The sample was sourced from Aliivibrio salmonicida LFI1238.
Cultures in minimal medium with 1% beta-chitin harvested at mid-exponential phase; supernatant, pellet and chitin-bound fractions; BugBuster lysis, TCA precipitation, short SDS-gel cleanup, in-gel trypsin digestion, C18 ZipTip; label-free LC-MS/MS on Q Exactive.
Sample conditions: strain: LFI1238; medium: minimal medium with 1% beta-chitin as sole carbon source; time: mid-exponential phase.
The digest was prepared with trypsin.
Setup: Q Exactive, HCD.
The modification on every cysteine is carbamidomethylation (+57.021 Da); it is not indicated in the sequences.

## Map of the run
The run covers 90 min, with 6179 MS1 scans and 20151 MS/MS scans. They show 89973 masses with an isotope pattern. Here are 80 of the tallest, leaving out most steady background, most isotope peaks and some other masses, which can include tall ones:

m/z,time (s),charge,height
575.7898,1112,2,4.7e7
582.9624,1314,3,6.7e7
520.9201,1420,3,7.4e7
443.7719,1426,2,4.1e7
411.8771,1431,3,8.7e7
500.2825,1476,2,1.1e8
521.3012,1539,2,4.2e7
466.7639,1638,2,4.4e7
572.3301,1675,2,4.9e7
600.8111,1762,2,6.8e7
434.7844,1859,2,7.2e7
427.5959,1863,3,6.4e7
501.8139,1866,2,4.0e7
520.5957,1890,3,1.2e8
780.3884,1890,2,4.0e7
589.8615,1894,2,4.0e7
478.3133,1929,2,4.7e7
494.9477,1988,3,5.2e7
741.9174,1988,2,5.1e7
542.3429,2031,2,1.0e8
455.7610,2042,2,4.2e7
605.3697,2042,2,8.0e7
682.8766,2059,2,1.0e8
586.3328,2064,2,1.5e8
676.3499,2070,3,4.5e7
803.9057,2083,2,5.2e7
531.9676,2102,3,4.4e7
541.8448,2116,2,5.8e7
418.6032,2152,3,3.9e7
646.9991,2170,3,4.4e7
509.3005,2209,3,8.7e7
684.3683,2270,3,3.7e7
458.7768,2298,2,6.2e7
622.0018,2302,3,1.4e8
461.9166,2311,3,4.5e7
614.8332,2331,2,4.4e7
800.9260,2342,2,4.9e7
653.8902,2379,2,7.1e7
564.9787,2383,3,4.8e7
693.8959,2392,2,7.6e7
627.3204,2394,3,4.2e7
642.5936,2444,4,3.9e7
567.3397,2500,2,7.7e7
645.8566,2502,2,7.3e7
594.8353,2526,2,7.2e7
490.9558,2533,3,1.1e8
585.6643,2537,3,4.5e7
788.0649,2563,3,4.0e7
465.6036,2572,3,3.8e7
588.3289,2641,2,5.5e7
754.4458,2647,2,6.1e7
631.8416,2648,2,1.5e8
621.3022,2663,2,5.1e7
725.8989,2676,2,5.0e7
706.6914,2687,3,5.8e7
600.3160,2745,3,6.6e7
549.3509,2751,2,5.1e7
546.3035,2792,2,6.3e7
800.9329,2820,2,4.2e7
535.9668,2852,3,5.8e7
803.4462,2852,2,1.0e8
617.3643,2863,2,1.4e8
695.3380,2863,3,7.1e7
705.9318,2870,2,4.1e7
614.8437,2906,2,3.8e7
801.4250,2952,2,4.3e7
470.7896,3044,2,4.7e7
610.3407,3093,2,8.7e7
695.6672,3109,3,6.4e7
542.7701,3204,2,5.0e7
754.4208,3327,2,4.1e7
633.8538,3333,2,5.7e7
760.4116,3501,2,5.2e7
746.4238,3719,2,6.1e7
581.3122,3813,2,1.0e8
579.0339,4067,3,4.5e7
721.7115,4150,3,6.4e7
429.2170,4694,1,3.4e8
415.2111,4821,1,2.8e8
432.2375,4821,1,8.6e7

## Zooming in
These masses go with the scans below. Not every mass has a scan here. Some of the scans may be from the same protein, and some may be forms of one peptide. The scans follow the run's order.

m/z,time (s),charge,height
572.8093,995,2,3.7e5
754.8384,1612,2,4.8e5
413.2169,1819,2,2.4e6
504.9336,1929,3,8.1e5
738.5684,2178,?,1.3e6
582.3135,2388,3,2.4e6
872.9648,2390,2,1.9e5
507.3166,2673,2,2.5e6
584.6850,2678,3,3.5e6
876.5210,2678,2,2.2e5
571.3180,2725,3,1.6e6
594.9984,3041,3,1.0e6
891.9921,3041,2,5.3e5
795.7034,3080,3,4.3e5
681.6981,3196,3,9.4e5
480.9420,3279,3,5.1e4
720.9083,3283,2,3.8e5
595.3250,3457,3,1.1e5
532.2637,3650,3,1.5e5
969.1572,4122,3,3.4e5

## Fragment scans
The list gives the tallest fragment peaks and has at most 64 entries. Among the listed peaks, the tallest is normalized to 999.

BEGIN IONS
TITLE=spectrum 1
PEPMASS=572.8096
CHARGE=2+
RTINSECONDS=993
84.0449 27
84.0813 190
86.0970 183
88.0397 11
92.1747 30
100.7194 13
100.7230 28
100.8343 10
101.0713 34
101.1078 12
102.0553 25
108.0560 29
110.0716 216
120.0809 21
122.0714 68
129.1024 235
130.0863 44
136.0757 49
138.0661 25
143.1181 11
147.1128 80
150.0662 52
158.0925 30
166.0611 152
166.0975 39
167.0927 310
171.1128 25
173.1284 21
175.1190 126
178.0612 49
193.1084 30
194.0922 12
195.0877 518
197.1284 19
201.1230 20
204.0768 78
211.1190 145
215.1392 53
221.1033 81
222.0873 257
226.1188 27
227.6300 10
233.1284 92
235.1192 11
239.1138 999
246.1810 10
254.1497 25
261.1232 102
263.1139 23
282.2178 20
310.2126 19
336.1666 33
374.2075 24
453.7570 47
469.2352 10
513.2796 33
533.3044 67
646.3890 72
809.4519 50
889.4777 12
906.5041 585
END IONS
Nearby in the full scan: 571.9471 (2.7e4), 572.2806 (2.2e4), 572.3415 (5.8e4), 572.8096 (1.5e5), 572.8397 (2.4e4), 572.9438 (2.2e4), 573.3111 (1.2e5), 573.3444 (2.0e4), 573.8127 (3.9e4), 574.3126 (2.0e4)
Top hit: THPYISTGLR (prob. 0.99)
Ion assignments:
m/z 86.10: L/I immonium
m/z 110.07: H immonium
m/z 136.08: Y immonium
m/z 143.12: internal-GL-CO
m/z 158.09: y1-NH3
m/z 171.11: internal-GL
m/z 173.13: internal-IS-CO
m/z 175.12: y1
m/z 201.12: internal-IS
m/z 211.12: a2
m/z 221.10: b2-H2O
m/z 233.13: internal-PY-CO
m/z 235.12: internal-HP
m/z 239.11: b2
m/z 261.12: internal-PY
m/z 336.17: b3
m/z 374.21: internal-PYI
m/z 453.76: y8^2+
m/z 513.28: y9-H2O^2+
m/z 533.30: y5
m/z 646.39: y6
m/z 809.45: y7
m/z 889.48: y8-NH3
m/z 906.50: y8

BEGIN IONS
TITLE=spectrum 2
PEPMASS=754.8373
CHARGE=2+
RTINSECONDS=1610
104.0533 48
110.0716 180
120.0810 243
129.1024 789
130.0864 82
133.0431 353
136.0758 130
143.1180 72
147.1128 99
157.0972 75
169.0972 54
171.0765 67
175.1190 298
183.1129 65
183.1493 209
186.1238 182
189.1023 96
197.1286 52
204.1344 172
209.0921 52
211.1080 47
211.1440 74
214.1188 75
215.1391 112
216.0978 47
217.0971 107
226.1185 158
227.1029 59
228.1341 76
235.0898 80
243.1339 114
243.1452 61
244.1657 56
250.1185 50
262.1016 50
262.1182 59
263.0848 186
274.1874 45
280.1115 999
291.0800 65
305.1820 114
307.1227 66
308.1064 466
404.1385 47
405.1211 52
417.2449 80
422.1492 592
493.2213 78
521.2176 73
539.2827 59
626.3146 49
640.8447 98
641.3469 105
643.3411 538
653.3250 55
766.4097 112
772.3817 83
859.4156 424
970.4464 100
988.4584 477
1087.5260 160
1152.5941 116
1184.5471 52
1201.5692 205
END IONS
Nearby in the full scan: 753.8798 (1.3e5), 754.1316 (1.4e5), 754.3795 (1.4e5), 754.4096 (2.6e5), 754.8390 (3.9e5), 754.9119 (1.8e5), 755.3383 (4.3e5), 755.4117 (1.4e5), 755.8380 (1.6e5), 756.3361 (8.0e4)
Top hit: CFNVESEPELER (prob. 0.99)
Ion assignments:
m/z 120.08: F immonium
m/z 133.04: a1
m/z 175.12: y1
m/z 186.12: internal-NV-CO
m/z 209.09: internal-EP-H2O
m/z 214.12: internal-NV
m/z 215.14: internal-EL-CO
m/z 227.10: internal-EP
m/z 243.13: internal-EL
m/z 262.12: internal-FN
m/z 280.11: a2
m/z 308.11: b2
m/z 404.14: b3-H2O
m/z 405.12: b3-NH3
m/z 417.24: y3
m/z 422.15: b3
m/z 493.22: a4
m/z 521.22: b4
m/z 626.31: y5-NH3
m/z 643.34: y5
m/z 772.38: y6
m/z 859.42: y7
m/z 970.45: y8-H2O
m/z 988.46: y8
m/z 1087.53: y9
m/z 1184.55: y10-NH3
m/z 1201.57: y10
Another precursor seems to contribute: LNKGDTILNSFTGK/2 at m/z 754.41, with y1 147.11, y2 204.13, b2 228.13, y3 305.18, y5 539.28, y6 653.33, y7 766.41, y11 1152.59

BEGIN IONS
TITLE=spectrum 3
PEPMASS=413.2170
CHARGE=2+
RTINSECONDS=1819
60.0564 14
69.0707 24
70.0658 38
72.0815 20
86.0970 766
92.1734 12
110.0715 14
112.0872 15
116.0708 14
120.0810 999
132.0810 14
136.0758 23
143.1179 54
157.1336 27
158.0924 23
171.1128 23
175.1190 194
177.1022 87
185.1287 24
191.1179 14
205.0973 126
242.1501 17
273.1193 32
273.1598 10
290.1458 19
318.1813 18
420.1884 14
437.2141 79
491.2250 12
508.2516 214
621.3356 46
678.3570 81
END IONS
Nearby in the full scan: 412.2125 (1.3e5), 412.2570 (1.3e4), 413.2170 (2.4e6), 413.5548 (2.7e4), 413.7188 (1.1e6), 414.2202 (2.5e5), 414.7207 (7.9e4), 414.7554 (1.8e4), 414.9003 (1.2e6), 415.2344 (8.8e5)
Top hit: FGIAFDR (prob. 0.99)
Ion assignments:
m/z 86.10: L/I immonium
m/z 112.09: R-NH3 immonium
m/z 120.08: F immonium
m/z 143.12: internal-GI-CO
m/z 157.13: internal-IA-CO
m/z 158.09: y1-NH3
m/z 171.11: internal-GI
m/z 175.12: y1
m/z 177.10: a2
m/z 185.13: internal-IA
m/z 205.10: b2
m/z 242.15: internal-GIA
m/z 273.12: y2-NH3
m/z 290.15: y2
m/z 318.18: b3
m/z 420.19: y3-NH3
m/z 437.21: y3
m/z 491.23: y4-NH3
m/z 508.25: y4
m/z 621.34: y5
m/z 678.36: y6

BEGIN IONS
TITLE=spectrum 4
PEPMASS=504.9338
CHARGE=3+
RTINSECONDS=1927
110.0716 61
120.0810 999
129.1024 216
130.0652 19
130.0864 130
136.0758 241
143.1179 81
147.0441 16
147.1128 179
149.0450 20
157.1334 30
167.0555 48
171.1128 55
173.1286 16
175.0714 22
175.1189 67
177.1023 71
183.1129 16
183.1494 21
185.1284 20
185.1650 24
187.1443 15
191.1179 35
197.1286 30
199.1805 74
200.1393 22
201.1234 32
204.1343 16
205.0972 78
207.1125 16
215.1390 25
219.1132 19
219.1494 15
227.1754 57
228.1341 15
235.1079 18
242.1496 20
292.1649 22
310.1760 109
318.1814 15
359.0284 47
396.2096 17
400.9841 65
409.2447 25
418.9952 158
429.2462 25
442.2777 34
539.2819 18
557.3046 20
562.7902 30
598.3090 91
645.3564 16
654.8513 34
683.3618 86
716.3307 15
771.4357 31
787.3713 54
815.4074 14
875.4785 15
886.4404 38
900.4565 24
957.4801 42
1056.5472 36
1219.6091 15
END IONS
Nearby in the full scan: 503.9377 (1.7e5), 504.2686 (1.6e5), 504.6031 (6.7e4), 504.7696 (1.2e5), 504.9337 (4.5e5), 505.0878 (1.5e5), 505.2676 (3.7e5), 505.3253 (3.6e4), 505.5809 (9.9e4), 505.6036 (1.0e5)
Top hit: FGIAFDRAPEVYK (prob. 0.99)
Ion assignments:
m/z 120.08: F immonium
m/z 129.10: y1-H2O
m/z 130.09: y1-NH3
m/z 136.08: Y immonium
m/z 143.12: internal-GI-CO
m/z 147.11: y1
m/z 157.13: internal-IA-CO
m/z 171.11: internal-GI
m/z 177.10: a2
m/z 185.13: internal-IA
m/z 191.12: internal-AF-CO
m/z 205.10: b2
m/z 219.11: internal-AF
m/z 242.15: internal-GIA
m/z 292.16: y2-H2O
m/z 310.18: y2
m/z 318.18: b3
m/z 409.24: y3
m/z 562.79: y9^2+
m/z 598.31: y10^2+
m/z 654.85: y11^2+
m/z 683.36: y12^2+

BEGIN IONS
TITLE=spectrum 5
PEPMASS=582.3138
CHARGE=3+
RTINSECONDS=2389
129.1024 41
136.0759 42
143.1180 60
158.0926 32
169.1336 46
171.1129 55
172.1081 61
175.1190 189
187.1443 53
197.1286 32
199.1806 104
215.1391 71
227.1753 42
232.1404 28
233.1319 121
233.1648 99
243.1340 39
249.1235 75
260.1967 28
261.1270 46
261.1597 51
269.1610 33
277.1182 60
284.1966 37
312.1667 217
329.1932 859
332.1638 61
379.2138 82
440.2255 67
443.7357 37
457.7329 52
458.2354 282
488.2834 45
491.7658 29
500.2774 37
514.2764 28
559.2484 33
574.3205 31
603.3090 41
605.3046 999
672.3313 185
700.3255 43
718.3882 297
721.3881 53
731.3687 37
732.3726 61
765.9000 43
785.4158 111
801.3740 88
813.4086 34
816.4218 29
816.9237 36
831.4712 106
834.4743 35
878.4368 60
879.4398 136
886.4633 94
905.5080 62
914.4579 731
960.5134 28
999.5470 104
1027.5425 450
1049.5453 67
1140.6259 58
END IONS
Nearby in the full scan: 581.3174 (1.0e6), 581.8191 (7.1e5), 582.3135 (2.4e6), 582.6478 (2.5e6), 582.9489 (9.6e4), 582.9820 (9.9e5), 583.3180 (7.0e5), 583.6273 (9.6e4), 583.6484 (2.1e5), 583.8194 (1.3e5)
Top hit: LTGREDLELIFEPGR (prob. 0.99)
Ion assignments:
m/z 158.09: y1-NH3
m/z 175.12: y1
m/z 187.14: a2
m/z 197.13: b2-H2O
m/z 199.18: internal-LI-CO
m/z 215.14: b2
m/z 227.18: internal-LI
m/z 232.14: y2
m/z 233.16: internal-IF-CO
m/z 243.13: internal-LE
m/z 249.12: internal-FE-CO
m/z 261.16: internal-IF
m/z 277.12: internal-FE
m/z 312.17: y3-NH3
m/z 329.19: y3
m/z 440.23: y4-H2O
m/z 457.73: b8^2+
m/z 458.24: y4
m/z 514.28: b9^2+
m/z 605.30: y5
m/z 672.33: b6
m/z 718.39: y6
m/z 765.90: y13^2+
m/z 785.42: b7
m/z 816.42: y14^2+
m/z 816.92: y14^2+ M+1
m/z 831.47: y7
m/z 886.46: a8
m/z 914.46: b8
m/z 960.51: y8
m/z 999.55: a9
m/z 1027.54: b9
m/z 1140.63: b10
Another precursor seems to contribute: IGIFQDLAER/2 at m/z 581.32, with b2 171.11, b3 284.20, y4 488.28, y5 603.31, y6 731.37, y7 878.44

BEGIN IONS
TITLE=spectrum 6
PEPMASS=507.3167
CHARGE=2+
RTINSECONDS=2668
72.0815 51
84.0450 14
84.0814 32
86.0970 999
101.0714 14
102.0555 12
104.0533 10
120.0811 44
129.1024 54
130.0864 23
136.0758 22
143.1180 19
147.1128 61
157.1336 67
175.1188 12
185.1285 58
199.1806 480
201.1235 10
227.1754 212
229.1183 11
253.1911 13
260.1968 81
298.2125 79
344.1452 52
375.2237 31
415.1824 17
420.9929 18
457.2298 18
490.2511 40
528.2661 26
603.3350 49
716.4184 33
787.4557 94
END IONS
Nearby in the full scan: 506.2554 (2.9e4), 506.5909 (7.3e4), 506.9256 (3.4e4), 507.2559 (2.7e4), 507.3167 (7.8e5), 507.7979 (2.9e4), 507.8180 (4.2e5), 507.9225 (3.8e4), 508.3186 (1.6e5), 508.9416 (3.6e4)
Top hit: LLALIDDLK (prob. 0.99)
Ion assignments:
m/z 84.08: K-NH3 immonium
m/z 86.10: L/I immonium
m/z 129.10: y1-H2O
m/z 130.09: y1-NH3
m/z 147.11: y1
m/z 157.13: internal-LA-CO
m/z 185.13: internal-LA
m/z 199.18: a2
m/z 201.12: internal-ID-CO
m/z 227.18: b2
m/z 229.12: internal-ID
m/z 260.20: y2
m/z 298.21: b3
m/z 344.15: internal-IDD
m/z 375.22: y3
m/z 457.23: internal-LIDD
m/z 490.25: y4
m/z 603.34: y5
m/z 716.42: y6
m/z 787.46: y7

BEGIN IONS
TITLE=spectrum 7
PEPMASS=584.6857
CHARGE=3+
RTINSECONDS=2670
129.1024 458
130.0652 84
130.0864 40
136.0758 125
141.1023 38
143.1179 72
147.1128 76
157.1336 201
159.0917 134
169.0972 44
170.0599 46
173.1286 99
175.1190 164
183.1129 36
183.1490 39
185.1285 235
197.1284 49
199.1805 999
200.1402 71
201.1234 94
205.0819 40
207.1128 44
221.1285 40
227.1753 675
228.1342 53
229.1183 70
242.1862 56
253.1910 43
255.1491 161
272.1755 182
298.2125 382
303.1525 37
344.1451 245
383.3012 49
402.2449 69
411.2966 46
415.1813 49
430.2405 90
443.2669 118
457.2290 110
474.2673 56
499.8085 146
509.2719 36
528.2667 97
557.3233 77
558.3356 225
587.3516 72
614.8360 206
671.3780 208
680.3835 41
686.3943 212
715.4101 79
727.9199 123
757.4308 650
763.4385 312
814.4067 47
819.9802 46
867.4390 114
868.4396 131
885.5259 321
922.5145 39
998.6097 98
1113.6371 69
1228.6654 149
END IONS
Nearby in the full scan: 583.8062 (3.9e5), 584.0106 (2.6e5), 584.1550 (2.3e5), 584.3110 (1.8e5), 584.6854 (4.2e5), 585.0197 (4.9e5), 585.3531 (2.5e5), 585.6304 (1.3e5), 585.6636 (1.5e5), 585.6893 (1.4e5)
Against scan 6, this peptide measures about 738.42 Da heavier. Recurring here: that scan's b2 and b3. Moved by the same mass: scan 6's y1 to 885.53 (y8 here), y2 to 998.61 (y9 here), y3 to 1113.64 (y10 here), y4 to 1228.67 (y11 here).
Top hit: LLALIDDLKAQGVNIR (prob. 0.99)
Ion assignments:
m/z 157.13: internal-LA-CO
m/z 175.12: y1
m/z 185.13: internal-LA
m/z 199.18: a2
m/z 200.14: internal-KA
m/z 201.12: internal-ID-CO
m/z 227.18: b2
m/z 228.13: internal-NI
m/z 229.12: internal-ID
m/z 242.19: internal-LK
m/z 298.21: b3
m/z 344.15: internal-IDD
m/z 383.30: a4
m/z 402.24: y3
m/z 411.30: b4
m/z 443.27: y8^2+
m/z 457.23: internal-LIDD
m/z 499.81: y9^2+
m/z 557.32: y10^2+
m/z 558.34: y5
m/z 614.84: y11^2+
m/z 671.38: y12^2+
m/z 686.39: y6
m/z 727.92: y13^2+
m/z 757.43: y7
m/z 763.44: y14^2+
m/z 819.98: y15^2+
m/z 885.53: y8
m/z 998.61: y9
m/z 1113.64: y10
m/z 1228.67: y11

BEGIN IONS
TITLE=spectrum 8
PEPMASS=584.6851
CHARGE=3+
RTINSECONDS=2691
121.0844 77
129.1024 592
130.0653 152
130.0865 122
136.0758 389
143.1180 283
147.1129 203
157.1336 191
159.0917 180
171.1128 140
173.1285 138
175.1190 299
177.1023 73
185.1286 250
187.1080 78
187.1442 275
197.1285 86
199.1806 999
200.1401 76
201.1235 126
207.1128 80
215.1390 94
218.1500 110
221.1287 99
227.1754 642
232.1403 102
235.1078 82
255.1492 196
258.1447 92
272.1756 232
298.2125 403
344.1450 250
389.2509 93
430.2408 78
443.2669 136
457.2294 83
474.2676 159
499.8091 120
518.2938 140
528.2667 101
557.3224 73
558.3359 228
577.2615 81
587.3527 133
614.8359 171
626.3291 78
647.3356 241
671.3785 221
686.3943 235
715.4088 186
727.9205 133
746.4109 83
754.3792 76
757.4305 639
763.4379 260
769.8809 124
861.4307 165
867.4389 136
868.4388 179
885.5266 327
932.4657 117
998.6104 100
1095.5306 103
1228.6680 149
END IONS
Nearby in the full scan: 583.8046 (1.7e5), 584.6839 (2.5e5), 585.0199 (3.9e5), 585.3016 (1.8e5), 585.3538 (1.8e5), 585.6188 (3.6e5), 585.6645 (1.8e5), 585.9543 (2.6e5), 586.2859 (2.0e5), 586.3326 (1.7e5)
The same precursor as scan 7 and at about the same time. The peaks in common include that scan's y9, y9^2+, y10^2+, y11, y11^2+, y12^2+, y13^2+ and y14^2+.
Top hit: LLALIDDLKAQGVNIR (prob. 0.99)
Ion assignments:
m/z 157.13: internal-LA-CO
m/z 175.12: y1
m/z 185.13: internal-LA
m/z 199.18: a2
m/z 200.14: internal-KA
m/z 227.18: b2
m/z 298.21: b3
m/z 344.15: internal-IDD
m/z 443.27: y8^2+
m/z 457.23: internal-LIDD
m/z 499.81: y9^2+
m/z 557.32: y10^2+
m/z 558.34: y5
m/z 614.84: y11^2+
m/z 671.38: y12^2+
m/z 686.39: y6
m/z 727.92: y13^2+
m/z 757.43: y7
m/z 763.44: y14^2+
m/z 885.53: y8
m/z 998.61: y9
m/z 1228.67: y11

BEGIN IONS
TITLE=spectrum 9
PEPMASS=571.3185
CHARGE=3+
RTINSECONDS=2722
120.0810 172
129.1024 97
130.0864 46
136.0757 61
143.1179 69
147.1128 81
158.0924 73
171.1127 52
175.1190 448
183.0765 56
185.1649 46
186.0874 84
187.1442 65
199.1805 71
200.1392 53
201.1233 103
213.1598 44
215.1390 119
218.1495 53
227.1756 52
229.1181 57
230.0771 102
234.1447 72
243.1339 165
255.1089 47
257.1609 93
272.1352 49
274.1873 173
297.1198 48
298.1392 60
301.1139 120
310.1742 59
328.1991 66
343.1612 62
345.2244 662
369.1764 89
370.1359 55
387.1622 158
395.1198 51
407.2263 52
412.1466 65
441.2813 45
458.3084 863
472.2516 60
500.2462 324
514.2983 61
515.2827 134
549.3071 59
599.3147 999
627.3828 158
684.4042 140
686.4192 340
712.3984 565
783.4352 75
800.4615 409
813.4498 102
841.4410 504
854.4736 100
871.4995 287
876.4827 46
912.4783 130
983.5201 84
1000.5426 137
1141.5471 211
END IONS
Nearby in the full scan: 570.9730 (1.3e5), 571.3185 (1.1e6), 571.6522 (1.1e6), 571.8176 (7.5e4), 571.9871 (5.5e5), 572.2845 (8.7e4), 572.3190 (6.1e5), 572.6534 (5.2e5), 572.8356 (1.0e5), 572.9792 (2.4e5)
Top hit: DRDLVLEANDLLAVR (prob. 0.99)
Ion assignments:
m/z 143.12: internal-AV-CO
m/z 158.09: y1-NH3
m/z 171.11: internal-AV
m/z 175.12: y1
m/z 185.16: internal-LV-CO
m/z 186.09: internal-AN
m/z 199.18: internal-LL-CO
m/z 201.12: internal-DL-CO
m/z 213.16: internal-LV
m/z 215.14: internal-LE-CO
m/z 227.18: internal-LL
m/z 229.12: internal-DL
m/z 230.08: internal-ND
m/z 243.13: internal-LE
m/z 255.11: b2-NH3
m/z 257.16: y2-NH3
m/z 272.14: b2
m/z 274.19: y2
m/z 301.11: internal-AND
m/z 328.20: y3-NH3
m/z 343.16: internal-NDL
m/z 345.22: y3
m/z 370.14: b3-NH3
m/z 387.16: b3
m/z 441.28: y4-NH3
m/z 458.31: y4
m/z 472.25: a4
m/z 500.25: b4
m/z 599.31: b5
m/z 684.40: a6
m/z 686.42: y6
m/z 712.40: b6
m/z 783.44: y7-NH3
m/z 800.46: y7
m/z 813.45: a7
m/z 841.44: b7
m/z 854.47: y8-NH3
m/z 871.50: y8
m/z 912.48: b8
m/z 983.52: y9-NH3
m/z 1000.54: y9
m/z 1141.55: b10

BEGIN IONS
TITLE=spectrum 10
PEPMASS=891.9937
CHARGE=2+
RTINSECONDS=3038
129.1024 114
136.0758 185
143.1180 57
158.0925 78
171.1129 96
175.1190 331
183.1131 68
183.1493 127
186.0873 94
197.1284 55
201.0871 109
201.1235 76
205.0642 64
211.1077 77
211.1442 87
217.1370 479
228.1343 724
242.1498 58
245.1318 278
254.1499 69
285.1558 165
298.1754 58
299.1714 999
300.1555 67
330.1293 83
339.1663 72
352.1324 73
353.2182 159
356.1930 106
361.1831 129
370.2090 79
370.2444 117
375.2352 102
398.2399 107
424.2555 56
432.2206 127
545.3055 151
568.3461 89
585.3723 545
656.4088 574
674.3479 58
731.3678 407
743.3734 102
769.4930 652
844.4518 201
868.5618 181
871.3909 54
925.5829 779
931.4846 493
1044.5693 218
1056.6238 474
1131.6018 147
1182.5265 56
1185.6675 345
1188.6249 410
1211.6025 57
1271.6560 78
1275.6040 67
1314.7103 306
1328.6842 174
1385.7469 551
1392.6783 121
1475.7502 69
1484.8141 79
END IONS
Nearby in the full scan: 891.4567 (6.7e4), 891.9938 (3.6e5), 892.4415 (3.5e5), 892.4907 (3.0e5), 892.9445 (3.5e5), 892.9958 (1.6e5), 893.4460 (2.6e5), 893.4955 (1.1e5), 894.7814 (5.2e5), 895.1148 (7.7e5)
Top hit: LNAVAEEMGVIAPISLR (prob. 0.99)
Ion assignments:
m/z 143.12: internal-AV-CO
m/z 158.09: y1-NH3
m/z 171.11: internal-AV
m/z 175.12: y1
m/z 183.11: internal-IS-H2O
m/z 183.15: internal-PI-CO
m/z 186.09: internal-NA
m/z 201.09: internal-AE
m/z 201.12: internal-IS
m/z 211.11: b2-NH3
m/z 211.14: internal-PI
m/z 228.13: b2
m/z 242.15: internal-AVA
m/z 285.16: internal-NAV
m/z 298.18: internal-PIS
m/z 299.17: b3
m/z 300.16: internal-VAE
m/z 330.13: internal-AEE
m/z 356.19: internal-NAVA
m/z 370.24: a4
m/z 375.24: y3
m/z 398.24: b4
m/z 568.35: y5-NH3
m/z 585.37: y5
m/z 656.41: y6
m/z 769.49: y7
m/z 868.56: y8
m/z 925.58: y9
m/z 1056.62: y10
m/z 1185.67: y11
m/z 1314.71: y12
m/z 1385.75: y13
m/z 1484.81: y14
Another precursor seems to contribute: MLFGM(+15.99)GSLSLGELAGER/2 at m/z 892.44, with b2 245.13, y3 361.18, y4 432.22, y5 545.31, y6 674.35, y7 731.37, y8 844.45, y9 931.48, y10 1044.57, y11 1131.60, y12 1188.62, y14 1392.68

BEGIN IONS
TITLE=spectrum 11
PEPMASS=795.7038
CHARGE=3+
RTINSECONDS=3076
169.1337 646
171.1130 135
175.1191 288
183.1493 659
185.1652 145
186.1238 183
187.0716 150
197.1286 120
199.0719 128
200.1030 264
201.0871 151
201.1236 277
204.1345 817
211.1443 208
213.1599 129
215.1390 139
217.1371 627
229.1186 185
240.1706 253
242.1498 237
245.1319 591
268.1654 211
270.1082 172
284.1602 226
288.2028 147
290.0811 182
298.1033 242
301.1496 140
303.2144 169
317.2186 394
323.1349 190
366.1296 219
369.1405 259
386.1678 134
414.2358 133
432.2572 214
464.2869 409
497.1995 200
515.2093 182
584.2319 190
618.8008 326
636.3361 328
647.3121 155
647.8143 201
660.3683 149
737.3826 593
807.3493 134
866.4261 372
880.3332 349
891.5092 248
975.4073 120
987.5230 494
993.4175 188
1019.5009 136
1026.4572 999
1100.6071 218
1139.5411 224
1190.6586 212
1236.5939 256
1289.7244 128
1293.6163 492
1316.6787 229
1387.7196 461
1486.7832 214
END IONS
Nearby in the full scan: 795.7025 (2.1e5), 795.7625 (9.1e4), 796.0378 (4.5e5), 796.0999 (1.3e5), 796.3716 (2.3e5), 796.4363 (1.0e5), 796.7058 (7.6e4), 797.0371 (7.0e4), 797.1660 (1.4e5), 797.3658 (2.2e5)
Top hit: EGEAQSYDLVGPICETGDFLGK (prob. 0.99)
Ion assignments:
m/z 171.11: internal-LG
m/z 183.15: internal-PI-CO
m/z 185.17: internal-LV-CO
m/z 186.12: y2-H2O
m/z 187.07: b2
m/z 200.10: internal-AQ
m/z 201.09: internal-EA
m/z 201.12: internal-DL-CO
m/z 204.13: y2
m/z 211.14: internal-PI
m/z 213.16: internal-LV
m/z 229.12: internal-DL
m/z 268.17: internal-GPI
m/z 290.08: internal-CE
m/z 298.10: b3-H2O
m/z 317.22: y3
m/z 366.13: internal-SYD
m/z 369.14: b4-H2O
m/z 386.17: internal-GEAQ
m/z 464.29: y4
m/z 497.20: b5-H2O
m/z 515.21: b5
m/z 584.23: b6-H2O
m/z 618.80: y11^2+
m/z 636.34: y6
m/z 647.31: y12^2+
m/z 647.81: y12^2+ M+1
m/z 737.38: y7
m/z 866.43: y8
m/z 880.33: b8
m/z 975.41: b9-H2O
m/z 993.42: b9
m/z 1026.46: y9
m/z 1139.54: y10
m/z 1236.59: y11
m/z 1293.62: y12
Another precursor seems to contribute: LMLQTAQLVASELGGNVLDEKR/3 at m/z 795.77, with y1 175.12, b2 245.13, y2 303.21, y3 432.26, y5 660.37, y9 987.52, y10 1100.61, y12 1316.68, y13 1387.72, y14 1486.78

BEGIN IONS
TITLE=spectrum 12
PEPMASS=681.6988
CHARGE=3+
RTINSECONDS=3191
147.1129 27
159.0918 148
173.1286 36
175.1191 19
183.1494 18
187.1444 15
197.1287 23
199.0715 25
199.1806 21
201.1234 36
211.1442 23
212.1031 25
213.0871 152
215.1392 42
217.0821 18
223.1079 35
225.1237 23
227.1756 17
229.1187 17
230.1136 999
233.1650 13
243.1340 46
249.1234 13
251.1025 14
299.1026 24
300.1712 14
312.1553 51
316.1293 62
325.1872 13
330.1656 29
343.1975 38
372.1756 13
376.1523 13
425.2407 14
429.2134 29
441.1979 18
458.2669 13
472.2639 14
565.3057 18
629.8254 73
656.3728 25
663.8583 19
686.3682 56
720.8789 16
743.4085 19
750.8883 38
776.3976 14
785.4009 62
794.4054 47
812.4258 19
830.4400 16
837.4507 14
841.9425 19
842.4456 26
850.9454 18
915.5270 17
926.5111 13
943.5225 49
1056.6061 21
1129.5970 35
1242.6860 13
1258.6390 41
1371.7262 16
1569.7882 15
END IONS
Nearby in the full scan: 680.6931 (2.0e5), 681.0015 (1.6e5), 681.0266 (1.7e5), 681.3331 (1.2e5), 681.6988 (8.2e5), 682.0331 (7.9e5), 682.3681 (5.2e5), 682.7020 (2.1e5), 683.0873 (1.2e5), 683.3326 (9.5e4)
Top hit: KREELSSLWELESILPN (prob. 0.99)
Ion assignments:
m/z 159.09: W immonium
m/z 173.13: internal-LS-CO
m/z 183.15: internal-LP-CO
m/z 199.07: internal-ES-H2O
m/z 199.18: internal-IL-CO
m/z 201.12: internal-LS
m/z 211.14: internal-LP
m/z 212.10: y2-H2O
m/z 213.09: y2-NH3
m/z 215.14: internal-EL-CO
m/z 217.08: internal-ES
m/z 225.12: internal-EL-H2O
m/z 227.18: internal-IL
m/z 230.11: y2
m/z 243.13: internal-EL
m/z 300.17: internal-LW
m/z 312.16: internal-ELS-H2O
m/z 316.13: internal-WE
m/z 325.19: y3-H2O
m/z 330.17: internal-ELS
m/z 343.20: y3
m/z 372.18: internal-EEL
m/z 429.21: internal-LWE
m/z 472.26: b8^2+
m/z 565.31: b9^2+
m/z 629.83: b10^2+
m/z 656.37: b5
m/z 686.37: b11^2+
m/z 743.41: b6
m/z 750.89: b12^2+
m/z 785.40: b13-H2O^2+
m/z 794.41: b13^2+
m/z 812.43: b7-H2O
m/z 830.44: b7
m/z 841.94: b14-H2O^2+
m/z 842.45: b14-H2O^2+ M+1
m/z 850.95: b14^2+
m/z 915.53: a8
m/z 943.52: b8
m/z 1129.60: b9
m/z 1258.64: b10
m/z 1371.73: b11
m/z 1569.79: b13-H2O

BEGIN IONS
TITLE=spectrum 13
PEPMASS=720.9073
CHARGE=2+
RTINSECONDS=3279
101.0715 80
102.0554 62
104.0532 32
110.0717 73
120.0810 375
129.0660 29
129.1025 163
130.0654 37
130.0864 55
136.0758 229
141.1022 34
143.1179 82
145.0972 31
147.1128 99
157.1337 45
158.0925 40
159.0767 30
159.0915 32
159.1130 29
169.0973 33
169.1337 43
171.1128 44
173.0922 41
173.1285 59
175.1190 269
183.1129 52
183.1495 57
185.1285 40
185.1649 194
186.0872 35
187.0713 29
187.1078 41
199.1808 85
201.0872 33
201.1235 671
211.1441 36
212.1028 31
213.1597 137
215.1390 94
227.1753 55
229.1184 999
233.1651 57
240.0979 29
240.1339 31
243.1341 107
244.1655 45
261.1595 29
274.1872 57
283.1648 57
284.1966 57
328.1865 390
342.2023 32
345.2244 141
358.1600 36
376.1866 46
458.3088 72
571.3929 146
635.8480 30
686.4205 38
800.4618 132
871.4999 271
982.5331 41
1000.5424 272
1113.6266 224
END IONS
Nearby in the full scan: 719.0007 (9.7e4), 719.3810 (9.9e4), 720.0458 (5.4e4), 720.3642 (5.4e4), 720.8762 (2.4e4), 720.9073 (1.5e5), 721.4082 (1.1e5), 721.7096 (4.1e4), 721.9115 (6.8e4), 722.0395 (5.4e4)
Compared with scan 9, this peptide measures about 271.13 Da lighter. The peaks in common include that scan's y1, y2, y3, y4, y6, y7, y8 and y9. Moved by the same mass: scan 9's b4 to 229.12 (b2 here), b5 to 328.19 (b3 here).
Top hit: DLVLEANDLLAVR (prob. 0.99)
Ion assignments:
m/z 102.06: E immonium
m/z 143.12: internal-AV-CO
m/z 157.13: internal-LA-CO
m/z 158.09: y1-NH3
m/z 171.11: internal-AV
m/z 173.09: internal-EA-CO
m/z 175.12: y1
m/z 185.13: internal-LA
m/z 185.16: internal-LV-CO
m/z 186.09: internal-AN
m/z 199.18: internal-LL-CO
m/z 201.09: internal-EA
m/z 201.12: a2
m/z 213.16: internal-LV
m/z 215.14: internal-LE-CO
m/z 227.18: internal-LL
m/z 229.12: b2
m/z 243.13: internal-LE
m/z 274.19: y2
m/z 284.20: internal-LAV
m/z 328.19: b3
m/z 342.20: internal-VLE
m/z 345.22: y3
m/z 458.31: y4
m/z 571.39: y5
m/z 686.42: y6
m/z 800.46: y7
m/z 871.50: y8
m/z 982.53: y9-H2O
m/z 1000.54: y9
m/z 1113.63: y10

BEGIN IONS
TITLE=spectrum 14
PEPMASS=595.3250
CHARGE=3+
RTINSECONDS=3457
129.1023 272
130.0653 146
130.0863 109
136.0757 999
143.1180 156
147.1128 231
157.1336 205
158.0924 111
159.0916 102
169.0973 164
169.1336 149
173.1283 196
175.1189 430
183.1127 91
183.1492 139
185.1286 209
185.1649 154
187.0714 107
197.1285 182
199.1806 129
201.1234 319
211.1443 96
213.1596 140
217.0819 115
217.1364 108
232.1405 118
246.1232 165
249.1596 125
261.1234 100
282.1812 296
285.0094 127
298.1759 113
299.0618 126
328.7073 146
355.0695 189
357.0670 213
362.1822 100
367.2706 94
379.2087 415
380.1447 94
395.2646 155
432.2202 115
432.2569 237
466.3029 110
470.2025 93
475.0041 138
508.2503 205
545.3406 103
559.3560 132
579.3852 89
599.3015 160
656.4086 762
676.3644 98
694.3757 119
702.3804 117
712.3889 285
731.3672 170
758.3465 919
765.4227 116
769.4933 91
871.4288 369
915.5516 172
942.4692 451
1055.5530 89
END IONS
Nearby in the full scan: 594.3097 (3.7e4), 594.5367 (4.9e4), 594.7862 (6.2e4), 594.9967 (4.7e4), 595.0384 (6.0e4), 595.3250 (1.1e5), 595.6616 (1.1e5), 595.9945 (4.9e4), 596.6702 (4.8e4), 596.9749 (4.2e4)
Top hit: LN(+0.98)AVAEEMGVIAPISLR (prob. 0.50)
Ion assignments:
m/z 158.09: y1-NH3
m/z 175.12: y1
m/z 201.12: a2
m/z 328.71: y6^2+
m/z 599.30: b6
m/z 656.41: y6
m/z 769.49: y7

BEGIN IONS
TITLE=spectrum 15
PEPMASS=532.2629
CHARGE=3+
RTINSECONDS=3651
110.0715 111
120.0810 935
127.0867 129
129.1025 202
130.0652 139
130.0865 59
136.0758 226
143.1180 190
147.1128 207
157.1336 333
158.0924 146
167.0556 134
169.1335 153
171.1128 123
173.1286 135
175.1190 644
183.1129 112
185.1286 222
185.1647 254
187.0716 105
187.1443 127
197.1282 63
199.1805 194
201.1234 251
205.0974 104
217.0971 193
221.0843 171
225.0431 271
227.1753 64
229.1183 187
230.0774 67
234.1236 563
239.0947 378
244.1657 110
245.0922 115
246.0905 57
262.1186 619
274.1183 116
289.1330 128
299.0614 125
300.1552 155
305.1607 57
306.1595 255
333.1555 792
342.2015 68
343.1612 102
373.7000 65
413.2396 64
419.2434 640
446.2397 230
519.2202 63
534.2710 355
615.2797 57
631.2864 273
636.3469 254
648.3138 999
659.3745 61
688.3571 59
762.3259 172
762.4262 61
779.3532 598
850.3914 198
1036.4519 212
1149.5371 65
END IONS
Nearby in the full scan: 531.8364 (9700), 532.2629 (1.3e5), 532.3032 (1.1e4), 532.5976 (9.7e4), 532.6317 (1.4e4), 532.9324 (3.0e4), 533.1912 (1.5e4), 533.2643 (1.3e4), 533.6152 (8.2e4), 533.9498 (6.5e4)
Top hit: NFAIIDAAMNDLMR (prob. 0.99)
Ion assignments:
m/z 120.08: F immonium
m/z 157.13: internal-AI-CO
m/z 158.09: y1-NH3
m/z 175.12: y1
m/z 185.13: internal-AI
m/z 187.07: internal-DA
m/z 199.18: internal-II-CO
m/z 201.12: internal-ID-CO
m/z 227.18: internal-II
m/z 229.12: internal-ID
m/z 230.08: internal-ND
m/z 234.12: a2
m/z 245.09: b2-NH3
m/z 246.09: internal-MN
m/z 262.12: b2
m/z 289.13: y2-NH3
m/z 300.16: internal-IDA
m/z 305.16: a3
m/z 306.16: y2
m/z 333.16: b3
m/z 342.20: internal-IID
m/z 343.16: internal-NDL
m/z 413.24: internal-AIID
m/z 419.24: y3
m/z 446.24: b4
m/z 534.27: y4
m/z 631.29: y5-NH3
m/z 648.31: y5
m/z 762.33: y6-NH3
m/z 779.35: y6
m/z 850.39: y7
m/z 1036.45: y9
m/z 1149.54: y10

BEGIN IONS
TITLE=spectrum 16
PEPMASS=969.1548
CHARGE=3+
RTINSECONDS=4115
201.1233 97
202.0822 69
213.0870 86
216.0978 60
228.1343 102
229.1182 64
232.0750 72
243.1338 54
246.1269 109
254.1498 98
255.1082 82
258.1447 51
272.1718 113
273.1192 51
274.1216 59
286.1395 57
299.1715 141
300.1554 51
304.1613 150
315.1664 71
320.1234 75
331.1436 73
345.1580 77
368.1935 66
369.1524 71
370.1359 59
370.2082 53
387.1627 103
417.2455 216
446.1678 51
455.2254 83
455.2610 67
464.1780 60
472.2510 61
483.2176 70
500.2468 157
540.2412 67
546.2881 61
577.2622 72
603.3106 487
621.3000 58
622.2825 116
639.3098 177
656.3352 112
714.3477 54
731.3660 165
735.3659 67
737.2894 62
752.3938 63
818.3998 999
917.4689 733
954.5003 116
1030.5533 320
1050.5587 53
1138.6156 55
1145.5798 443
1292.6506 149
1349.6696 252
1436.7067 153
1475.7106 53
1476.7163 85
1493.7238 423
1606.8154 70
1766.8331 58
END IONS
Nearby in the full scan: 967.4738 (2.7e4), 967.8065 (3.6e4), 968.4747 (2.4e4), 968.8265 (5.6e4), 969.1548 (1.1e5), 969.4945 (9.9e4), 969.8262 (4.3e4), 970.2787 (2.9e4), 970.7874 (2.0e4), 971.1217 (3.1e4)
Top hit: ANSNIGVLNALACLGSGFDIVSQGELER with an M+1 precursor (prob. 0.98)
Ion assignments:
m/z 201.12: internal-DI-CO
m/z 202.08: internal-NS
m/z 216.10: internal-SQ
m/z 228.13: internal-NI
m/z 229.12: internal-DI
m/z 232.08: internal-AC
m/z 243.13: internal-EL
m/z 246.13: internal-CL-CO
m/z 255.11: b3-H2O
m/z 258.14: internal-LGS
m/z 273.12: b3
m/z 274.12: internal-CL
m/z 299.17: internal-LNA
m/z 300.16: internal-GEL
m/z 304.16: y2
m/z 315.17: internal-SNI
m/z 320.12: internal-GFD
m/z 331.14: internal-CLG
m/z 345.16: internal-LAC
m/z 369.15: b4-H2O
m/z 370.14: b4-NH3
m/z 370.21: internal-NALA
m/z 387.16: b4
m/z 417.25: y3
m/z 472.25: a5
m/z 483.22: b5-NH3
m/z 500.25: b5
m/z 540.24: b6-NH3
m/z 546.29: y4
m/z 603.31: y5
m/z 639.31: b7-NH3
m/z 656.34: b7
m/z 714.35: y6-NH3
m/z 731.37: y6
m/z 752.39: b8-NH3
m/z 818.40: y7
m/z 917.47: y8
m/z 954.50: b10
m/z 1030.55: y9
m/z 1050.56: b11-NH3
m/z 1138.62: b12
m/z 1145.58: y10
m/z 1292.65: y11
m/z 1349.67: y12
m/z 1436.71: y13
m/z 1475.71: y14-H2O
m/z 1476.72: y14-H2O M+1
m/z 1493.72: y14
m/z 1606.82: y15
m/z 1766.83: y16

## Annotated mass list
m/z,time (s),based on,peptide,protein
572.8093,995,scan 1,THPYISTGLR,lysA
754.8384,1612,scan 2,CFNVESEPELER,lysA
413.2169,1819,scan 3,FGIAFDR,lysA
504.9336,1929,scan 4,FGIAFDRAPEVYK,lysA
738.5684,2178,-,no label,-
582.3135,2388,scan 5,LTGREDLELIFEPGR,lysA
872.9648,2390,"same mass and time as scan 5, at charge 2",LTGREDLELIFEPGR,lysA
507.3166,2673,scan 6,LLALIDDLK,lysA
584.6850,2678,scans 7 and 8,LLALIDDLKAQGVNIR,lysA
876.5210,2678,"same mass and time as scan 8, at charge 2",LLALIDDLKAQGVNIR,lysA
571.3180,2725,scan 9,DRDLVLEANDLLAVR,lysA
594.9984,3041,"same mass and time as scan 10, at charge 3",LNAVAEEMGVIAPISLR,lysA
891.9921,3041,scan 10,LNAVAEEMGVIAPISLR,lysA
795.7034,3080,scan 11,EGEAQSYDLVGPICETGDFLGK,lysA
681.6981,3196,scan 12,KREELSSLWELESILPN,lysA
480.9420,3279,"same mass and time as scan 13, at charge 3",DLVLEANDLLAVR,lysA
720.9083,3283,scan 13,DLVLEANDLLAVR,lysA
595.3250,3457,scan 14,LN(+0.98)AVAEEMGVIAPISLR (only a guess),"lysA, if the peptide is right"
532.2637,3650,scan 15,NFAIIDAAMNDLMR,lysA
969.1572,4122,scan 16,ANSNIGVLNALACLGSGFDIVSQGELER with an M+1 precursor,lysA

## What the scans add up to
- Scans 1, 2, 3, 4, 5, 6, 7, 8, 9, 10, 11, 12, 13, 15 and 16: 14 peptides of Diaminopimelate decarboxylase (lysA, B6EP84). These scans cover residues 62-89, 122-150, 159-168, 172-184, 218-233, 264-278, 301-314, 331-367 and 401-417 of its 417 residues. Scan 14 may belong here too.